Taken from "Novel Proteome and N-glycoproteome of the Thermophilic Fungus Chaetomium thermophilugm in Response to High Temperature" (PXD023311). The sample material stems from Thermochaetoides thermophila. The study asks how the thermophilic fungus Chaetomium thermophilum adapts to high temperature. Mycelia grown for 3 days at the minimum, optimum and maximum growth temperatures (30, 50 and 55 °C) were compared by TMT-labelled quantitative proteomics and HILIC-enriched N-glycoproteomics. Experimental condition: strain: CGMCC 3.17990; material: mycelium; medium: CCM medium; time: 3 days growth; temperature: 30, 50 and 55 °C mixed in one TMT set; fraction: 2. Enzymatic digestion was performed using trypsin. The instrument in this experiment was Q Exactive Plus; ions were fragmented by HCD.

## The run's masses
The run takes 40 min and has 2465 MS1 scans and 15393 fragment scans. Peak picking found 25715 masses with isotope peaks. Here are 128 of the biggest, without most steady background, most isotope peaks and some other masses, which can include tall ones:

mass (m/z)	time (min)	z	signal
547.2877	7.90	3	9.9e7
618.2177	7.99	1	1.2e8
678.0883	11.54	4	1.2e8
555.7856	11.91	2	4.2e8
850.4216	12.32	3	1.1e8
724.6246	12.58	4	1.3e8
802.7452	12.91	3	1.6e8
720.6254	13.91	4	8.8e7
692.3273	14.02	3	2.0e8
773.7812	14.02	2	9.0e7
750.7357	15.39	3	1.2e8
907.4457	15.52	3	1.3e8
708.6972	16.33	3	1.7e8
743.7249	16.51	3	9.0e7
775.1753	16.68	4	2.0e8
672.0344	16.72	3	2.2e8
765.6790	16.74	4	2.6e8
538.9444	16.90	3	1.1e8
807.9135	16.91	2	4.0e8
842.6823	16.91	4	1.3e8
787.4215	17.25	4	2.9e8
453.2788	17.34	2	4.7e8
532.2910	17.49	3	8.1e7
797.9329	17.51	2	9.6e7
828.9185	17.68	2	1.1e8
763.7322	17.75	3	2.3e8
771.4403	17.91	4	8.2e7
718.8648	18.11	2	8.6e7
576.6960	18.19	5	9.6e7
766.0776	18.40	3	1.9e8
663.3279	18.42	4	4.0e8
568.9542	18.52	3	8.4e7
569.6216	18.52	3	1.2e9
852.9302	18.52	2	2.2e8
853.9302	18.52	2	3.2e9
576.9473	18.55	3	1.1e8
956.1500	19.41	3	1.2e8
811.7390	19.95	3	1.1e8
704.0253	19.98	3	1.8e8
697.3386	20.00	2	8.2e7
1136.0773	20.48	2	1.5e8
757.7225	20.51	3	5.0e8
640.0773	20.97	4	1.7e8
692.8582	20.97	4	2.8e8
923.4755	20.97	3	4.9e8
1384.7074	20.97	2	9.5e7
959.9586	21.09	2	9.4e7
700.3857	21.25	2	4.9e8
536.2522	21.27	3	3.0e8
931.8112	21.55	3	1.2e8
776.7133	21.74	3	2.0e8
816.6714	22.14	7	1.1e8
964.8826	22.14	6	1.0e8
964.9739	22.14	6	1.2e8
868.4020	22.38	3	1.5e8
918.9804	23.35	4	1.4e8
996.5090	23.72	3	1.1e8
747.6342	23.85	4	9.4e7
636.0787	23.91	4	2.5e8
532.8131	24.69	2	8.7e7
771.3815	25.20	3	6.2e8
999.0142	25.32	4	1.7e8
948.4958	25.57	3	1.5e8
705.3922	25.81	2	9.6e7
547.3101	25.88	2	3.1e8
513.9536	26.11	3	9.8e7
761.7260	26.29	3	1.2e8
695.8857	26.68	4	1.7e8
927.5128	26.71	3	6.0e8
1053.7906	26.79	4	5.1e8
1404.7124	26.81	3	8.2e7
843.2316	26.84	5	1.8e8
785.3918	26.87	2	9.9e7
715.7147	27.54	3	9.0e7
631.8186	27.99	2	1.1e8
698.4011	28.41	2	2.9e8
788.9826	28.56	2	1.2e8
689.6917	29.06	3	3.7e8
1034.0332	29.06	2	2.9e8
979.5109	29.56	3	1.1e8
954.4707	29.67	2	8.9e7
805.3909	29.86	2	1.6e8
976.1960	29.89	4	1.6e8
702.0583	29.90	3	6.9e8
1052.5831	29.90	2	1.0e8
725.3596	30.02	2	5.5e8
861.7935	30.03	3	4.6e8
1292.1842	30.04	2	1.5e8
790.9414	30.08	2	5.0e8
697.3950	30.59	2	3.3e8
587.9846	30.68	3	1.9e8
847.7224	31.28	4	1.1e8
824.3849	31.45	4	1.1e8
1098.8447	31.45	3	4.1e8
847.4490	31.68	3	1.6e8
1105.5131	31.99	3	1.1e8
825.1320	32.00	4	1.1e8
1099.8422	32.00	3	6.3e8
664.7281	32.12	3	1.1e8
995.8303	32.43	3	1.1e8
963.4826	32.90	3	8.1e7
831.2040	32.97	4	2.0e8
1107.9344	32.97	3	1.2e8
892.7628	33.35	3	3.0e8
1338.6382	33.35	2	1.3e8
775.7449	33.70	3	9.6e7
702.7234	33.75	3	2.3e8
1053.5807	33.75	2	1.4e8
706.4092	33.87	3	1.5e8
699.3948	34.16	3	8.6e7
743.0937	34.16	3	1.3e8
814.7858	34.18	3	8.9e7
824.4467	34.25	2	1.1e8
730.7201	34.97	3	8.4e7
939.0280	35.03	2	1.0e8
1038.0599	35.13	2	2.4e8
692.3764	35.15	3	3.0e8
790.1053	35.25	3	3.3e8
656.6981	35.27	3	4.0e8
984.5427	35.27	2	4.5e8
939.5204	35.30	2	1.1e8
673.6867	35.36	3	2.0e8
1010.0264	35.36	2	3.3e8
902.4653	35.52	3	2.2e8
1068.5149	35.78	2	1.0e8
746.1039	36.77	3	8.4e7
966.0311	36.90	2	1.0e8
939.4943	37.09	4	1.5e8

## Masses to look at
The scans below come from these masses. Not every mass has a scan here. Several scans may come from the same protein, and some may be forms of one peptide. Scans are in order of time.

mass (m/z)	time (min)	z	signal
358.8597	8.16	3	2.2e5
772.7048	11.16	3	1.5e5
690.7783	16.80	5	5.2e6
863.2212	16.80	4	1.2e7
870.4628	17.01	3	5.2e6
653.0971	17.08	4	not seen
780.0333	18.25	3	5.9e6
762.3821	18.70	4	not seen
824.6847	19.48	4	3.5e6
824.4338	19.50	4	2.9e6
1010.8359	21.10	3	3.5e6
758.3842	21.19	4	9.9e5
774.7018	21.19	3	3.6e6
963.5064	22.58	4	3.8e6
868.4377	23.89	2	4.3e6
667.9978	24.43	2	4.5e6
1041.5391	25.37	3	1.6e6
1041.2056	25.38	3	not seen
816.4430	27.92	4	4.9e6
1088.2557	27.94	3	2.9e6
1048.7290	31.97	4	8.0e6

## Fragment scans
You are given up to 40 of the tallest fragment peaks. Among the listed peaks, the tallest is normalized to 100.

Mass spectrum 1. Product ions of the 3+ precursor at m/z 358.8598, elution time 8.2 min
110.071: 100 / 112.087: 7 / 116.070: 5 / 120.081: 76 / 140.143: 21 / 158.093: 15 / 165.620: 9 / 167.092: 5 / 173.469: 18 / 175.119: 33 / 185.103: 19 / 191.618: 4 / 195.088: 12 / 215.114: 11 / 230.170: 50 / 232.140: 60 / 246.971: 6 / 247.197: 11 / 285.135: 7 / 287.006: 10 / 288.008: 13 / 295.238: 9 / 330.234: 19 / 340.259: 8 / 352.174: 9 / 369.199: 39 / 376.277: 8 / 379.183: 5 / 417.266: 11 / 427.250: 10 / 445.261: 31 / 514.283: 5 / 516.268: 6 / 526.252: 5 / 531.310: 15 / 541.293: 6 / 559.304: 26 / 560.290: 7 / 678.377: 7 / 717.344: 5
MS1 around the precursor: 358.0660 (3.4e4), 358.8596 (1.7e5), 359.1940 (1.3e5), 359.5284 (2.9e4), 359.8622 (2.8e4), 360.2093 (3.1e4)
Explained peaks:
ion	m/z
y1 +R	175.119
y2 +G	232.140
y3 +H	369.199
y3++	185.103
y4 +F	516.268
y6 +SN	717.344
b2 +[TMT6plex]-QS	445.261
b3 +N	559.304
y1-NH3	158.093
y2-NH3	215.114
y3-NH3	352.174
b2-H2O	427.250
b3-H2O	541.293
a1	330.234
a2	417.266
a3	531.310
HG-CO internal	167.092
HG internal	195.088
FH internal	285.135
imm H	110.071
imm R-NH3	112.087
imm F	120.081
tag ion	230.170
Potential peptides: {"[TMT6plex]-QSNFHGR": "secure"}
From: Mitochondrial outer membrane protein porin (CTHT_0063120, G0SEB1, Chaetomium thermophilum)

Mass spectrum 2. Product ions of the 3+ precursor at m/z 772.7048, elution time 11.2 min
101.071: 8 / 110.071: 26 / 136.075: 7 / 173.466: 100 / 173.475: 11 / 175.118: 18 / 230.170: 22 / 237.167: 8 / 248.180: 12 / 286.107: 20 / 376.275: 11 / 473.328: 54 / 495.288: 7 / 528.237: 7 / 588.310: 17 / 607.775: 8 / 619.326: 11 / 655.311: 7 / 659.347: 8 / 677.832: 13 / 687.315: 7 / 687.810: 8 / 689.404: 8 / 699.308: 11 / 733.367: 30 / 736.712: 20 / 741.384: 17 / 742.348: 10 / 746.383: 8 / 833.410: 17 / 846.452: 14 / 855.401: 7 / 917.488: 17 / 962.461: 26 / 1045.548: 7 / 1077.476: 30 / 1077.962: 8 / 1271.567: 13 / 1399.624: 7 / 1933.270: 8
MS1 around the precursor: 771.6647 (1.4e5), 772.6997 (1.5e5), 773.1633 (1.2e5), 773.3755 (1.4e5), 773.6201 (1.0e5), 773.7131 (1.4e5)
Explained peaks:
ion	m/z
y1 +R	175.118
y5	588.310
y6 +A	659.347
y7 +S	746.383
y8 +S	833.410
y9 +E	962.461
y10 +D	1077.476
y11++ +H	607.775
y12 +G	1271.567
y13 +Q	1399.624
b4	619.326
b5 +N	733.367
b6 +L	846.452
b7 +A	917.488
b8 +Q	1045.548
b11++ +GHD	677.832
b12++ +E	742.348
imm Q	101.071
imm H	110.071
tag ion	230.170
Potential peptides: {"[TMT6plex]-SSSQNLAQGHDESSAPSQTR": "secure"}
From: Nucleoporin NUP53 (NUP53, G0S156, Chaetomium thermophilum)

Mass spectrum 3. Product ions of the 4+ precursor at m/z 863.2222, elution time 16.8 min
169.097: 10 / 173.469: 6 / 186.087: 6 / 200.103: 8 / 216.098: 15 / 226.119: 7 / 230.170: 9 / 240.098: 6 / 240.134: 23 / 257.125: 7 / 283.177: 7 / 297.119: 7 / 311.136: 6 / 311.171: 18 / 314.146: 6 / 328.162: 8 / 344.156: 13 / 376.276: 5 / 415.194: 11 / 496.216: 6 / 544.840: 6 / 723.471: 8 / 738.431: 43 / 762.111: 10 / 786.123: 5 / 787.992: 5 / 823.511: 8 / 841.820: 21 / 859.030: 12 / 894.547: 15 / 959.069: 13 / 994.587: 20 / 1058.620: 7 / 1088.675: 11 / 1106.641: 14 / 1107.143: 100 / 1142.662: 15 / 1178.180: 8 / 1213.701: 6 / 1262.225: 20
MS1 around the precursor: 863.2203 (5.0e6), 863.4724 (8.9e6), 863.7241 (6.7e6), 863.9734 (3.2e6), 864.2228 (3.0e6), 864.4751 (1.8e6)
Explained peaks:
ion	m/z
y1 +K[TMT6plex]	376.276
y5	1088.675
y5++	544.840
y6++ +K[TMT6plex]	723.471
y7++ +E	787.992
y8++ +A	823.511
y9++ +A	859.030
y10++ +A	894.547
y11++ +E	959.069
y12++ +A	994.587
y13++ +Q	1058.620
y14++ +P	1107.143
y14+++	738.431
y15++ +A	1142.662
y15+++	762.111
y16++ +A	1178.180
y17++ +A	1213.701
y18++ +P	1262.225
y18+++	841.820
b2 +SQ	216.098
b3 +Q	344.156
b4 +A	415.194
AP internal	169.097
QG internal	186.087
QA internal	200.103
PQ internal	226.119
APA internal	240.134
QQ internal	257.125
APAA internal	311.171
QQG internal	314.146
QQA internal	328.162
tag ion	230.170
Potential peptides: {"SQQAQQGQAPAAAPQAEAAAEK[TMT6plex]PK[TMT6plex]EEK[TMT6plex]": "secure"}
From: Polyadenylate-binding protein (CTHT_0042990, G0SAP2, Chaetomium thermophilum)

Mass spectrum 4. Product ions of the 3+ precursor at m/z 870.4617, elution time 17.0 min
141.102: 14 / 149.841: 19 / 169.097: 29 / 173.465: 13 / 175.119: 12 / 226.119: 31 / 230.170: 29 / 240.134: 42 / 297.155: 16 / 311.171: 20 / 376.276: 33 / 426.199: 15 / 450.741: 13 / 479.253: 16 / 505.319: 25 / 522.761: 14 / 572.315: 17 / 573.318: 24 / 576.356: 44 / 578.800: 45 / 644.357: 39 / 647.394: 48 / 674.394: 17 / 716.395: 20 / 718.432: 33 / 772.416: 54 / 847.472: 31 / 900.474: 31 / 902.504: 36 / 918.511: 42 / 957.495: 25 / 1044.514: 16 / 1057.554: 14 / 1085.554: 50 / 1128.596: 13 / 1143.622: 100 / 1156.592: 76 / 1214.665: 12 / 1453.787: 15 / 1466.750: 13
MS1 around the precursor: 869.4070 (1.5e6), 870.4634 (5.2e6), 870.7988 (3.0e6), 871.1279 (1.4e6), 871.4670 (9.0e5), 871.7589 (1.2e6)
Explained peaks:
ion	m/z
y1 +K[TMT6plex]	376.276
y2 +E	505.319
y3 +A	576.356
y4 +A	647.394
y5 +A	718.432
y6 +E	847.472
y7 +A	918.511
y9 +PQ	1143.622
y9++	572.315
y10 +A	1214.665
y13 +PAA	1453.787
b3 +[TMT6plex]-SQQ	573.318
b4 +A	644.357
b5 +Q	772.416
b6 +Q	900.474
b7 +G	957.495
b8 +Q	1085.554
b9 +A	1156.592
b13	1466.750
a8	1057.554
a9	1128.596
AP-CO internal	141.102
AP internal	169.097
PQ internal	226.119
APA internal	240.134
QAP internal	297.155
APAA internal	311.171
PQAE internal	426.199
tag ion	230.170
Potential peptides: {"[TMT6plex]-SQQAQQGQAPAAAPQAEAAAEK[TMT6plex]": "secure"}
From: Polyadenylate-binding protein (CTHT_0042990, G0SAP2, Chaetomium thermophilum)

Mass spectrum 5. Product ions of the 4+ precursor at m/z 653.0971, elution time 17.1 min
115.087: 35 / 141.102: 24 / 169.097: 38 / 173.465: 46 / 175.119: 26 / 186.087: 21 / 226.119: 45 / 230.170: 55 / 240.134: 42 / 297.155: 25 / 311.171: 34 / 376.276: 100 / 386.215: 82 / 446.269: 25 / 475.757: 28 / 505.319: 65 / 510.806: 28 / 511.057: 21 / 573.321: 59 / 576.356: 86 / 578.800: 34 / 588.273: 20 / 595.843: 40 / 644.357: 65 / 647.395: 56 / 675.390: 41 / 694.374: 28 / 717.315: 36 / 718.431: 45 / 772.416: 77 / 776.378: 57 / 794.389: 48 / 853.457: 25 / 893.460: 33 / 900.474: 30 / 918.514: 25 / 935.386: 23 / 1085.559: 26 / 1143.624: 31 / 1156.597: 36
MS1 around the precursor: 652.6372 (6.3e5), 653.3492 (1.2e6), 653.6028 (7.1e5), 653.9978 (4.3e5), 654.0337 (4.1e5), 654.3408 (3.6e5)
The same neutral mass as scan 4, in a different charge state and at about the same time. Shared peaks include that scan's b9, y1, y2, y3, y4, y5, y7 and y9.
Explained peaks:
ion	m/z
y1 +K[TMT6plex]	376.276
y2 +E	505.319
y3 +A	576.356
y4 +A	647.395
y5 +A	718.431
y7 +AE	918.514
y9 +PQ	1143.624
b3 +[TMT6plex]-SQQ	573.321
b4 +A	644.357
b5 +Q	772.416
b6 +Q	900.474
b8 +GQ	1085.559
b9 +A	1156.597
AP-CO internal	141.102
AP internal	169.097
QG internal	186.087
PQ internal	226.119
APA internal	240.134
QAP internal	297.155
APAA internal	311.171
tag ion	230.170
Potential peptides: {"[TMT6plex]-SQQAQQGQAPAAAPQAEAAAEK[TMT6plex]": "secure"}
From: Polyadenylate-binding protein (CTHT_0042990, G0SAP2, Chaetomium thermophilum)

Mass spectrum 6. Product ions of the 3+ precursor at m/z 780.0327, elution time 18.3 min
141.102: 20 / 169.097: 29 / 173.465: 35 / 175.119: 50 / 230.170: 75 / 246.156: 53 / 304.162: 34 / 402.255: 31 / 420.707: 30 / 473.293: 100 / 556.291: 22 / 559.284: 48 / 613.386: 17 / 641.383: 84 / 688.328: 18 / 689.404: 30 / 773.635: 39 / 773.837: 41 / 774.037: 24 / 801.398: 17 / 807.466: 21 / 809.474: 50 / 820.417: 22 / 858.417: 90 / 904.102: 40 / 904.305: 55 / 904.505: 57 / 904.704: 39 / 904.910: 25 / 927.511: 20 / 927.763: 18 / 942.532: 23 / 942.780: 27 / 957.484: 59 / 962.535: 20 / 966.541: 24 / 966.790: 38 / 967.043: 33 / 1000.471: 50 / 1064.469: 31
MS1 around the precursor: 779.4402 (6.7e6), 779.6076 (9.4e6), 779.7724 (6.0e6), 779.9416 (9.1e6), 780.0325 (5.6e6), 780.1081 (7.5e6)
Explained peaks:
ion	m/z
y1 +R	175.119
y2 +A	246.156
y5 +PTD	559.284
y6 +E	688.328
y9 +TQM[Oxidation]	1064.469
b3 +[TMT6plex]-NPD	556.291
b6 +GST	801.398
b7 +G	858.417
b8 +V	957.484
y9-CH4SO	1000.471
p-H2O+++	774.037
tag ion	230.170
Potential peptides: {"[TMT6plex]-NPDGSTGVM[Oxidation]AVTQM[Oxidation]EPTDAR": "probable"}
From: Aminopeptidase (CTHT_0067310, G0SGR7, Chaetomium thermophilum)

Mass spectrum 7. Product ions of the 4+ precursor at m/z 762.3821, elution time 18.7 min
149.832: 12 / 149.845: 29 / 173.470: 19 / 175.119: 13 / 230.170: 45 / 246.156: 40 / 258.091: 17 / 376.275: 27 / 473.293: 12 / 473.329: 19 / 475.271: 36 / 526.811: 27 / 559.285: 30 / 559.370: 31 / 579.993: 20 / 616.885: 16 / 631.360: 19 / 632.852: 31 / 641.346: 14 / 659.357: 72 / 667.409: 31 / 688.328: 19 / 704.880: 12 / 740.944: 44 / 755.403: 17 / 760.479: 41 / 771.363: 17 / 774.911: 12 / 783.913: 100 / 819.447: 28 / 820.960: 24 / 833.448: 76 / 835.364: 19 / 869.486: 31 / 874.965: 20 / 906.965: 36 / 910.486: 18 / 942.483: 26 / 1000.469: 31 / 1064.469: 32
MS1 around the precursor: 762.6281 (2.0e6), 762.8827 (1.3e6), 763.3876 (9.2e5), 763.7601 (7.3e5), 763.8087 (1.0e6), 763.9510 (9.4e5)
Relative to scan 6, this peptide measures about 708.42 Da heavier. Recurring here: that scan's y1, y2, y5, y6 and y9.
Explained peaks:
ion	m/z
y1 +R	175.119
y2 +A	246.156
y5 +PTD	559.285
y6 +E	688.328
y7 +M[Oxidation]	835.364
y9 +TQ	1064.469
b5++	526.811
b7++ +PD	632.852
b9++ +GS	704.880
b10++ +T	755.403
b11++ +G	783.913
b12++ +V	833.448
b13++ +M[Oxidation]	906.965
b14++ +A	942.483
y7-CH4SO	771.363
y9-CH4SO	1000.469
b11-H2O++	774.911
tag ion	230.170
Potential peptides: {"[TMT6plex]-STYK[TMT6plex]NPDGSTGVM[Oxidation]AVTQM[Oxidation]EPTDAR": "probable"}
From: Aminopeptidase (CTHT_0067310, G0SGR7, Chaetomium thermophilum)

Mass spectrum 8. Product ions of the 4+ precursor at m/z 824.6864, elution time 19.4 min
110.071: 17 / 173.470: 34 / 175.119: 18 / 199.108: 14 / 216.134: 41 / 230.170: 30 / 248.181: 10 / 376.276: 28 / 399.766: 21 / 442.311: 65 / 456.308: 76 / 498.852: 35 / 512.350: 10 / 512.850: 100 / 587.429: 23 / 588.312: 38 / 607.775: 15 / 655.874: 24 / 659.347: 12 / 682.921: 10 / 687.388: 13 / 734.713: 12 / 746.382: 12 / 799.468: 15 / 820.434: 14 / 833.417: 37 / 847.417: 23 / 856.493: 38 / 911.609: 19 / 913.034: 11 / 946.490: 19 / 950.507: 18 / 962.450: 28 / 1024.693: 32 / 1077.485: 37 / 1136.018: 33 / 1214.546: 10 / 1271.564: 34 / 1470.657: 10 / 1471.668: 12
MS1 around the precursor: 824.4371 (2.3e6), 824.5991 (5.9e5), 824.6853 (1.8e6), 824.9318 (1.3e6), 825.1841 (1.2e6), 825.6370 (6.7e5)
Explained peaks:
ion	m/z
y1 +R	175.119
y5	588.312
y6 +A	659.347
y7 +S	746.382
y8 +S	833.417
y9 +E	962.450
y10 +D	1077.485
y11 +H	1214.546
y11++	607.775
y12 +G	1271.564
y14 +AQ	1470.657
y22++	1136.018
b1 +[TMT6plex]-K[TMT6plex]	587.429
b3++ +PN	399.766
b4 +L	911.609
b4++	456.308
b5 +I	1024.693
b5++	512.850
b11++	799.468
b12++ +N	856.493
b13++ +L	913.034
b9-H2O++	682.921
imm H	110.071
tag ion	230.170
y14 13C	1471.668
Potential peptides: {"[TMT6plex]-K[TMT6plex]PNLIPSSSSQNLAQGHDESSAPSQTR picked at isotope +1": "secure"}
From: Nucleoporin NUP53 (NUP53, G0S156, Chaetomium thermophilum)

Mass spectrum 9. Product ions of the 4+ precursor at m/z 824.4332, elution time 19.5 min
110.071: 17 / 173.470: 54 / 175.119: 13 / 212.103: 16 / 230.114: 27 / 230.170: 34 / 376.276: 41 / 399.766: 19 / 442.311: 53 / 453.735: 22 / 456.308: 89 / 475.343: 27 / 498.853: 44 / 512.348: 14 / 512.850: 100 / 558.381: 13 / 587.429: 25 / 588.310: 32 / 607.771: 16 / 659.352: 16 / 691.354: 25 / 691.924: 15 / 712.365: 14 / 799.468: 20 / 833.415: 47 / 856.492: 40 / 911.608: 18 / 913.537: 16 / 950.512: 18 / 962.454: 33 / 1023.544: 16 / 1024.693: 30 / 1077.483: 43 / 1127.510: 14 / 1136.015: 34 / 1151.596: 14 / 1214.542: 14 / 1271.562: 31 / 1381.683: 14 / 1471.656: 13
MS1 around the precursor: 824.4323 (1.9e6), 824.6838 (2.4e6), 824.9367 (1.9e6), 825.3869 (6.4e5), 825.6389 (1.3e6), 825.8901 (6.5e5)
Against scan 2, the neutral mass is about 978.61 Da heavier. Recurring here: scan 2's y1, y5, y6, y8, y9, y10, y11++ and y12.
Explained peaks:
ion	m/z
y1 +R	175.119
y5	588.310
y6 +A	659.352
y8 +SS	833.415
y9 +E	962.454
y10 +D	1077.483
y11 +H	1214.542
y11++	607.771
y12 +G	1271.562
y22++	1136.015
b1 +[TMT6plex]-K[TMT6plex]	587.429
b3++ +PN	399.766
b4 +L	911.608
b4++	456.308
b5 +I	1024.693
b5++	512.850
b9++	691.924
b11++ +SQ	799.468
b12++ +N	856.492
y22-NH3++	1127.510
PN internal	212.103
QT internal	230.114
imm H	110.071
tag ion	230.170
Potential peptides: {"[TMT6plex]-K[TMT6plex]PNLIPSSSSQNLAQGHDESSAPSQTR": "secure"}
From: Nucleoporin NUP53 (NUP53, G0S156, Chaetomium thermophilum)

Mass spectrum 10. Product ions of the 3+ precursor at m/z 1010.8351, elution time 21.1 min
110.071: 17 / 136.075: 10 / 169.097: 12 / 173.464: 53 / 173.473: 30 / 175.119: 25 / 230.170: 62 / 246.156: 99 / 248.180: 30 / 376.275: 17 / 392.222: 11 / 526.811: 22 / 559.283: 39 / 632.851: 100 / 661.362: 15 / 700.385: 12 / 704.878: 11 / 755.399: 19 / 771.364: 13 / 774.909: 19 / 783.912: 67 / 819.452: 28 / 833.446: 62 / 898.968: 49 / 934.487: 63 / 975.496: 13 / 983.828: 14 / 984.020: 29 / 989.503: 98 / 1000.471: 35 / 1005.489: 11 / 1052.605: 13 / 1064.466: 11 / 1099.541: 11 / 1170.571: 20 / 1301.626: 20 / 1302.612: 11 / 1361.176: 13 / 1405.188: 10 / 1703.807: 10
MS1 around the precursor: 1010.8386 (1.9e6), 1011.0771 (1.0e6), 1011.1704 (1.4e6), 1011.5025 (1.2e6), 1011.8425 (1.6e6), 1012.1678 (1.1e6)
Compared with scan 7, the neutral mass is about 16.02 Da lighter. The peaks in common include that scan's b9++, b10++, b11++, b12++, y1, y2, y5 and y9. Shifted by that mass, divided by the ion's charge: scan 7's b13++ to 898.968, b14++ to 934.487.
Explained peaks:
ion	m/z
y1 +R	175.119
y2 +A	246.156
y5 +PTD	559.283
y9	1064.466
b5	1052.605
b5++	526.811
b7++ +PD	632.851
b8++ +G	661.362
b9++ +S	704.878
b10++ +T	755.399
b11++ +G	783.912
b12++ +V	833.446
b13++ +M	898.968
b14++ +A	934.487
b15++ +V	984.020
y7-CH4SO	771.364
y9-CH4SO	1000.471
y10-CH4SO	1099.541
y11-CH4SO	1170.571
b11-H2O++	774.909
p-CH4SO+++	989.503
imm Y	136.075
tag ion	230.170
Potential peptides: {"[TMT6plex]-STYK[TMT6plex]NPDGSTGVMAVTQM[Oxidation]EPTDAR": "secure"}
From: Aminopeptidase (CTHT_0067310, G0SGR7, Chaetomium thermophilum)

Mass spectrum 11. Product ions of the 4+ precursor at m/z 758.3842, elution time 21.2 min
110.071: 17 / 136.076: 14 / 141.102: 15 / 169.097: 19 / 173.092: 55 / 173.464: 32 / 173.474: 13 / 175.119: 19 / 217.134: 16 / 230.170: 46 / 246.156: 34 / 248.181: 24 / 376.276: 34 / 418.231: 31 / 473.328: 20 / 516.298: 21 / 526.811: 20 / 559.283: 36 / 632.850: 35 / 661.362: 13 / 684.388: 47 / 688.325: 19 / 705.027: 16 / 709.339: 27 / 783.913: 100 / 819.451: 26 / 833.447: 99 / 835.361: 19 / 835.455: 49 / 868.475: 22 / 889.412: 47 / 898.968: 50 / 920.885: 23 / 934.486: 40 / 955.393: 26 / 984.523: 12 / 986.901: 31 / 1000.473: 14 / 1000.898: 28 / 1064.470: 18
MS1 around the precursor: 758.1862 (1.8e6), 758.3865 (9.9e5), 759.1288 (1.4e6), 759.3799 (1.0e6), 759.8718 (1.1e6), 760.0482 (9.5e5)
The same neutral mass as scan 10, at another charge and at about the same time. Recurring here: that scan's b11++, b12++, b13++, b14++, y1, y2, y5 and y9.
Explained peaks:
ion	m/z
y1 +R	175.119
y2 +A	246.156
y5 +PTD	559.283
y6 +E	688.325
y7 +M[Oxidation]	835.361
y9 +TQ	1064.470
b5++	526.811
b7++ +PD	632.850
b8++ +G	661.362
b11++ +STG	783.913
b12++ +V	833.447
b13++ +M	898.968
b14++ +A	934.486
y9-CH4SO	1000.473
K[TMT6plex]NPD internal	684.388
imm Y	136.076
tag ion	230.170
Potential peptides: {"[TMT6plex]-STYK[TMT6plex]NPDGSTGVMAVTQM[Oxidation]EPTDAR": "probable"}
From: Aminopeptidase (CTHT_0067310, G0SGR7, Chaetomium thermophilum)

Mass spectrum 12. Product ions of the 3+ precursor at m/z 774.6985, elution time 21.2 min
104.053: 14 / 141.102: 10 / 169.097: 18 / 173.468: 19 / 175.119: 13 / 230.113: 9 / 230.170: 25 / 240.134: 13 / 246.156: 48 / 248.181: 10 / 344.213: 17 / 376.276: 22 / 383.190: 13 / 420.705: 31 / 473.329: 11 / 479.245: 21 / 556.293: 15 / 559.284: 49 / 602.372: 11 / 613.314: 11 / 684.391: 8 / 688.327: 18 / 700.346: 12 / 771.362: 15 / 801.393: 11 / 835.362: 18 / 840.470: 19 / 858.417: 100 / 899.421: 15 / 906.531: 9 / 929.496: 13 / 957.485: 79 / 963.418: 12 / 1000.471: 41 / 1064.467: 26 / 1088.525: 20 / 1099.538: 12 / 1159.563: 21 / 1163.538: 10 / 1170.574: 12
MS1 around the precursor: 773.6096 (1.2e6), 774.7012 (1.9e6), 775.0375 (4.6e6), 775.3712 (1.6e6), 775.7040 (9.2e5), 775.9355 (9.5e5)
Compared with scan 6, the neutral mass is about 16.00 Da lighter. Recurring here: that scan's b6, b7, b8, y1, y2, y5, y6 and y9.
Explained peaks:
ion	m/z
y1 +R	175.119
y2 +A	246.156
y5 +PTD	559.284
y6 +E	688.327
y7 +M[Oxidation]	835.362
y8 +Q	963.418
y9 +T	1064.467
y10 +V	1163.538
b1 +[TMT6plex]-N	344.213
b3 +PD	556.293
b4 +G	613.314
b5 +S	700.346
b6 +T	801.393
b7 +G	858.417
b8 +V	957.485
b9 +M	1088.525
b10 +A	1159.563
y7-CH4SO	771.362
y8-CH4SO	899.421
y9-CH4SO	1000.471
y10-CH4SO	1099.538
y11-CH4SO	1170.574
TQ internal	230.113
imm M	104.053
tag ion	230.170
Potential peptides: {"[TMT6plex]-NPDGSTGVMAVTQM[Oxidation]EPTDAR": "probable"}
From: Aminopeptidase (CTHT_0067310, G0SGR7, Chaetomium thermophilum)

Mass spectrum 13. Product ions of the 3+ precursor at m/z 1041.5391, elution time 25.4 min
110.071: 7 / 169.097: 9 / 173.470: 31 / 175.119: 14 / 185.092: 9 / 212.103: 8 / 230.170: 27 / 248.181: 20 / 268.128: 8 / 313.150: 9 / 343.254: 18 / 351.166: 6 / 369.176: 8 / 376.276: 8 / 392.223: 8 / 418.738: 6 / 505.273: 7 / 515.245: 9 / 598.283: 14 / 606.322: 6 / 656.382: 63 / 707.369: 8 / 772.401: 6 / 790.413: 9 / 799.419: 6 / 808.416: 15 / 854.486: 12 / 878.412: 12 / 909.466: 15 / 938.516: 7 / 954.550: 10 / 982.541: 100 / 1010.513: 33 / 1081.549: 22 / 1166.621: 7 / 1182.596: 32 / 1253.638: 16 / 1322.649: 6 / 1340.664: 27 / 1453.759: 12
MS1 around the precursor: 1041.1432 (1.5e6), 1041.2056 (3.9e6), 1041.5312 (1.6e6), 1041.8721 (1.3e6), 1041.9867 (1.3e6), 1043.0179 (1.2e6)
Explained peaks:
ion	m/z
y1 +R	175.119
y5	505.273
y6 +T	606.322
y7 +T	707.369
y8 +T	808.416
y9 +T	909.466
y10 +T	1010.513
y11 +A	1081.549
y12 +T	1182.596
y13 +A	1253.638
y14 +S	1340.664
y15 +L	1453.759
b1 +[TMT6plex]-L	343.254
b4 +PTD	656.382
b6 +PT	854.486
b7 +Q	982.541
b9 +PS	1166.621
y8-H2O	790.413
y14-H2O	1322.649
a7	954.550
PS internal	185.092
QPS internal	313.150
PSTTQ internal	515.245
tag ion	230.170
Potential peptides: {"[TMT6plex]-LPTDPTQPSTTQTALSATATTTTTSAATR picked at isotope +1": "secure"}
From: Uncharacterized protein (CTHT_0050870, G0SD55, Chaetomium thermophilum)

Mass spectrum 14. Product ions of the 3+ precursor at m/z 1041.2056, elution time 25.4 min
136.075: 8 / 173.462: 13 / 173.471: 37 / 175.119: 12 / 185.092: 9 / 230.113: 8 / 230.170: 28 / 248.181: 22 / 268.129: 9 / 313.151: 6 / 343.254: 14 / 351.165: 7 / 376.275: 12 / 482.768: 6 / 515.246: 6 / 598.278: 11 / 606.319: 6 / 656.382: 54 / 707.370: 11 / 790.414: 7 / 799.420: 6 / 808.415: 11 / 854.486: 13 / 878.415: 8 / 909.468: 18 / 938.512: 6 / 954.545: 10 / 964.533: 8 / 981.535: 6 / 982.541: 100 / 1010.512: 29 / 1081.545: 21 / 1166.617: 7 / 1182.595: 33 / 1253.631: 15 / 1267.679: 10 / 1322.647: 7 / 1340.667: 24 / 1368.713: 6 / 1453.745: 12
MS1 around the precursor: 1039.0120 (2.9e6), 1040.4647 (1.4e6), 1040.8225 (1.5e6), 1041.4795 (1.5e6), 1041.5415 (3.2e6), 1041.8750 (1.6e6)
Explained peaks:
ion	m/z
y1 +R	175.119
y6	606.319
y7 +T	707.370
y8 +T	808.415
y9 +T	909.468
y10 +T	1010.512
y11 +A	1081.545
y12 +T	1182.595
y13 +A	1253.631
y14 +S	1340.667
y15 +L	1453.745
b1 +[TMT6plex]-L	343.254
b4 +PTD	656.382
b6 +PT	854.486
b7 +Q	982.541
b9 +PS	1166.617
b10 +T	1267.679
b11 +T	1368.713
y8-H2O	790.414
y14-H2O	1322.647
b7-H2O	964.533
a7	954.545
PS internal	185.092
TQ internal	230.113
QPS internal	313.151
PSTTQ internal	515.246
tag ion	230.170
Potential peptides: {"[TMT6plex]-LPTDPTQPSTTQTALSATATTTTTSAATR": "secure"}
From: Uncharacterized protein (CTHT_0050870, G0SD55, Chaetomium thermophilum)

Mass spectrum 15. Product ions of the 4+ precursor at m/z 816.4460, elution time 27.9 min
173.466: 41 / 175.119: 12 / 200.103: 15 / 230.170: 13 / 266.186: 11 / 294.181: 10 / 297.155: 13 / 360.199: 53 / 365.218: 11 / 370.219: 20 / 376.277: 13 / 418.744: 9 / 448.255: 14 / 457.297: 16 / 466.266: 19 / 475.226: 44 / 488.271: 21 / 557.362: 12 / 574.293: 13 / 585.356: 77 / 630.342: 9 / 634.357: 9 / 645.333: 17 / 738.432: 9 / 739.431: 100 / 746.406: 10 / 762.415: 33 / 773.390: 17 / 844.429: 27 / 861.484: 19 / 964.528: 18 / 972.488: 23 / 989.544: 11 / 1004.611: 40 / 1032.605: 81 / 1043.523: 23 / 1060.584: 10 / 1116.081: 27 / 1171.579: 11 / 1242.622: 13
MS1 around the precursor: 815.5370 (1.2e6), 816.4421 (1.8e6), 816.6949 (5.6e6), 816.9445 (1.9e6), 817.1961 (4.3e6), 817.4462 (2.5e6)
Explained peaks:
ion	m/z
y1 +R	175.119
y3 +GQ	360.199
y4 +N[Deamidated]	475.226
y5 +V	574.293
y6 +A	645.333
y7 +Q	773.390
y8 +A	844.429
y9 +Q	972.488
y10 +A	1043.523
y11 +Q	1171.579
y12 +A	1242.622
y22++	1116.081
b2 +[TMT6plex]-VQ	457.297
b3 +Q	585.356
b5 +PG	739.431
b8 +PPV	1032.605
a3	557.362
a8	1004.611
AQ internal	200.103
PPV internal	294.181
PAQ internal	297.155
PPGI internal	365.218
PGPPV internal	448.255
PPGIT internal	466.266
tag ion	230.170
Potential peptides: {"[TMT6plex]-VQQPGPPVPPGITPAQVQAQAQAQAVN[Deamidated]GQR": "secure"}
From: Ubiquitin-like domain-containing protein (CTHT_0066710, G0SGL0, Chaetomium thermophilum)

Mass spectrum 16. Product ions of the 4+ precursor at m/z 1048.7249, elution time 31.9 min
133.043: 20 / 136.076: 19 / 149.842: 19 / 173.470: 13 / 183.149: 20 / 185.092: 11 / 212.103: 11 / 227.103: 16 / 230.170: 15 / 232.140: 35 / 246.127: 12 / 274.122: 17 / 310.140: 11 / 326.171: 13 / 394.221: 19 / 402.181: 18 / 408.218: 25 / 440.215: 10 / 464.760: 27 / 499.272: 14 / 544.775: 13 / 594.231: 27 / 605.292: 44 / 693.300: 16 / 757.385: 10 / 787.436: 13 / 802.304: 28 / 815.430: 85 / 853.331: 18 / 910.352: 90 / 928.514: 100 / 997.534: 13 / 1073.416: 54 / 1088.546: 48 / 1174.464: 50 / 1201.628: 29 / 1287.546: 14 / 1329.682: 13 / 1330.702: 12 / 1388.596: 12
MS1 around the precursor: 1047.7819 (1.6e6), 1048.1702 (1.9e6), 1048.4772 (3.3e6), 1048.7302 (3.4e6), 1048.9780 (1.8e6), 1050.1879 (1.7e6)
Explained peaks:
ion	m/z
y2 +GR	232.140
y5 +C[Carbamidomethyl]SD	594.231
y6 +V	693.300
y7 +C[Carbamidomethyl]	853.331
y8 +G	910.352
y9 +Y	1073.416
y10 +T	1174.464
y11 +L	1287.546
y12 +T	1388.596
b3 +[TMT6plex]-TNC[Carbamidomethyl]	605.292
b5 +PI	815.430
b6 +I	928.514
b7 +C[Carbamidomethyl]	1088.546
b8 +L	1201.628
b9 +Q	1329.682
a5	787.436
SP internal	185.092
PE internal	227.103
IC[Carbamidomethyl]-CO internal	246.127
IC[Carbamidomethyl] internal	274.122
PID internal	326.171
C[Carbamidomethyl]LQ internal	402.181
imm C(cam)	133.043
imm Y	136.076
tag ion	230.170
Potential peptides: {"[TMT6plex]-TNC[Carbamidomethyl]PIIC[Carbamidomethyl]LQTTVGSPIDN[Deamidated]SC[Carbamidomethyl]DPETLTYGC[Carbamidomethyl]VC[Carbamidomethyl]SDGR picked at isotope +1": "probable"}
From: DUF7707 domain-containing protein (CTHT_0056530, G0SCA5, Chaetomium thermophilum)

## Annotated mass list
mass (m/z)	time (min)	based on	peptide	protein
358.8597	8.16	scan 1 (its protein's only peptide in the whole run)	[TMT6plex]-QSNFHGR	Mitochondrial outer membrane protein porin (G0SEB1) (rests on one peptide)
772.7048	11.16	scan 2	[TMT6plex]-SSSQNLAQGHDESSAPSQTR	NUP53
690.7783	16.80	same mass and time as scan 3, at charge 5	SQQAQQGQAPAAAPQAEAAAEK[TMT6plex]PK[TMT6plex]EEK[TMT6plex]	Polyadenylate-binding protein (G0SAP2)
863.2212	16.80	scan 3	SQQAQQGQAPAAAPQAEAAAEK[TMT6plex]PK[TMT6plex]EEK[TMT6plex]	Polyadenylate-binding protein (G0SAP2)
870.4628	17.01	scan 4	[TMT6plex]-SQQAQQGQAPAAAPQAEAAAEK[TMT6plex]	Polyadenylate-binding protein (G0SAP2)
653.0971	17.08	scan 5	[TMT6plex]-SQQAQQGQAPAAAPQAEAAAEK[TMT6plex]	Polyadenylate-binding protein (G0SAP2)
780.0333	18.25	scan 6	[TMT6plex]-NPDGSTGVM[Oxidation]AVTQM[Oxidation]EPTDAR	Aminopeptidase (G0SGR7)
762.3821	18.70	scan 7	[TMT6plex]-STYK[TMT6plex]NPDGSTGVM[Oxidation]AVTQM[Oxidation]EPTDAR	Aminopeptidase (G0SGR7)
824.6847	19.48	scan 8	[TMT6plex]-K[TMT6plex]PNLIPSSSSQNLAQGHDESSAPSQTR picked at isotope +1	NUP53
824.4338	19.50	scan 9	[TMT6plex]-K[TMT6plex]PNLIPSSSSQNLAQGHDESSAPSQTR	NUP53
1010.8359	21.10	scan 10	[TMT6plex]-STYK[TMT6plex]NPDGSTGVMAVTQM[Oxidation]EPTDAR	Aminopeptidase (G0SGR7)
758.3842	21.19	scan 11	[TMT6plex]-STYK[TMT6plex]NPDGSTGVMAVTQM[Oxidation]EPTDAR	Aminopeptidase (G0SGR7)
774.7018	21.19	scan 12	[TMT6plex]-NPDGSTGVMAVTQM[Oxidation]EPTDAR	Aminopeptidase (G0SGR7)
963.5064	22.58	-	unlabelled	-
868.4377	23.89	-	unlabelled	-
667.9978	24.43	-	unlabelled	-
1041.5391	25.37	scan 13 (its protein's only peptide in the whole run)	[TMT6plex]-LPTDPTQPSTTQTALSATATTTTTSAATR picked at isotope +1	Uncharacterized protein (G0SD55) (rests on one peptide)
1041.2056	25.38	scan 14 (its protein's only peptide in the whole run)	[TMT6plex]-LPTDPTQPSTTQTALSATATTTTTSAATR	Uncharacterized protein (G0SD55) (rests on one peptide)
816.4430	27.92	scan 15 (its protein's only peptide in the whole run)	[TMT6plex]-VQQPGPPVPPGITPAQVQAQAQAQAVN[Deamidated]GQR	Ubiquitin-like domain-containing protein (G0SGL0) (rests on one peptide)
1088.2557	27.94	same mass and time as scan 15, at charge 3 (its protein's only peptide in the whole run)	[TMT6plex]-VQQPGPPVPPGITPAQVQAQAQAQAVN[Deamidated]GQR	Ubiquitin-like domain-containing protein (G0SGL0) (rests on one peptide)
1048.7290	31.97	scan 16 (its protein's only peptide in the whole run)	[TMT6plex]-TNC[Carbamidomethyl]PIIC[Carbamidomethyl]LQTTVGSPIDN[Deamidated]SC[Carbamidomethyl]DPETLTYGC[Carbamidomethyl]VC[Carbamidomethyl]SDGR picked at isotope +1	DUF7707 domain-containing protein (G0SCA5) (rests on one peptide)

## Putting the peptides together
- Scans 2, 8 and 9: 2 peptides of Nucleoporin NUP53 (NUP53, G0S156, Chaetomium thermophilum). These scans cover residues 100-126 of its 426 residues.
- Scans 3, 4 and 5: 2 peptides of Polyadenylate-binding protein (CTHT_0042990, G0SAP2, Chaetomium thermophilum). These scans cover residues 745-771 of its 777 residues.
- Scans 6, 7, 10, 11 and 12: 2 peptides of Aminopeptidase (CTHT_0067310, G0SGR7, Chaetomium thermophilum). These scans cover residues 131-154 of its 885 residues.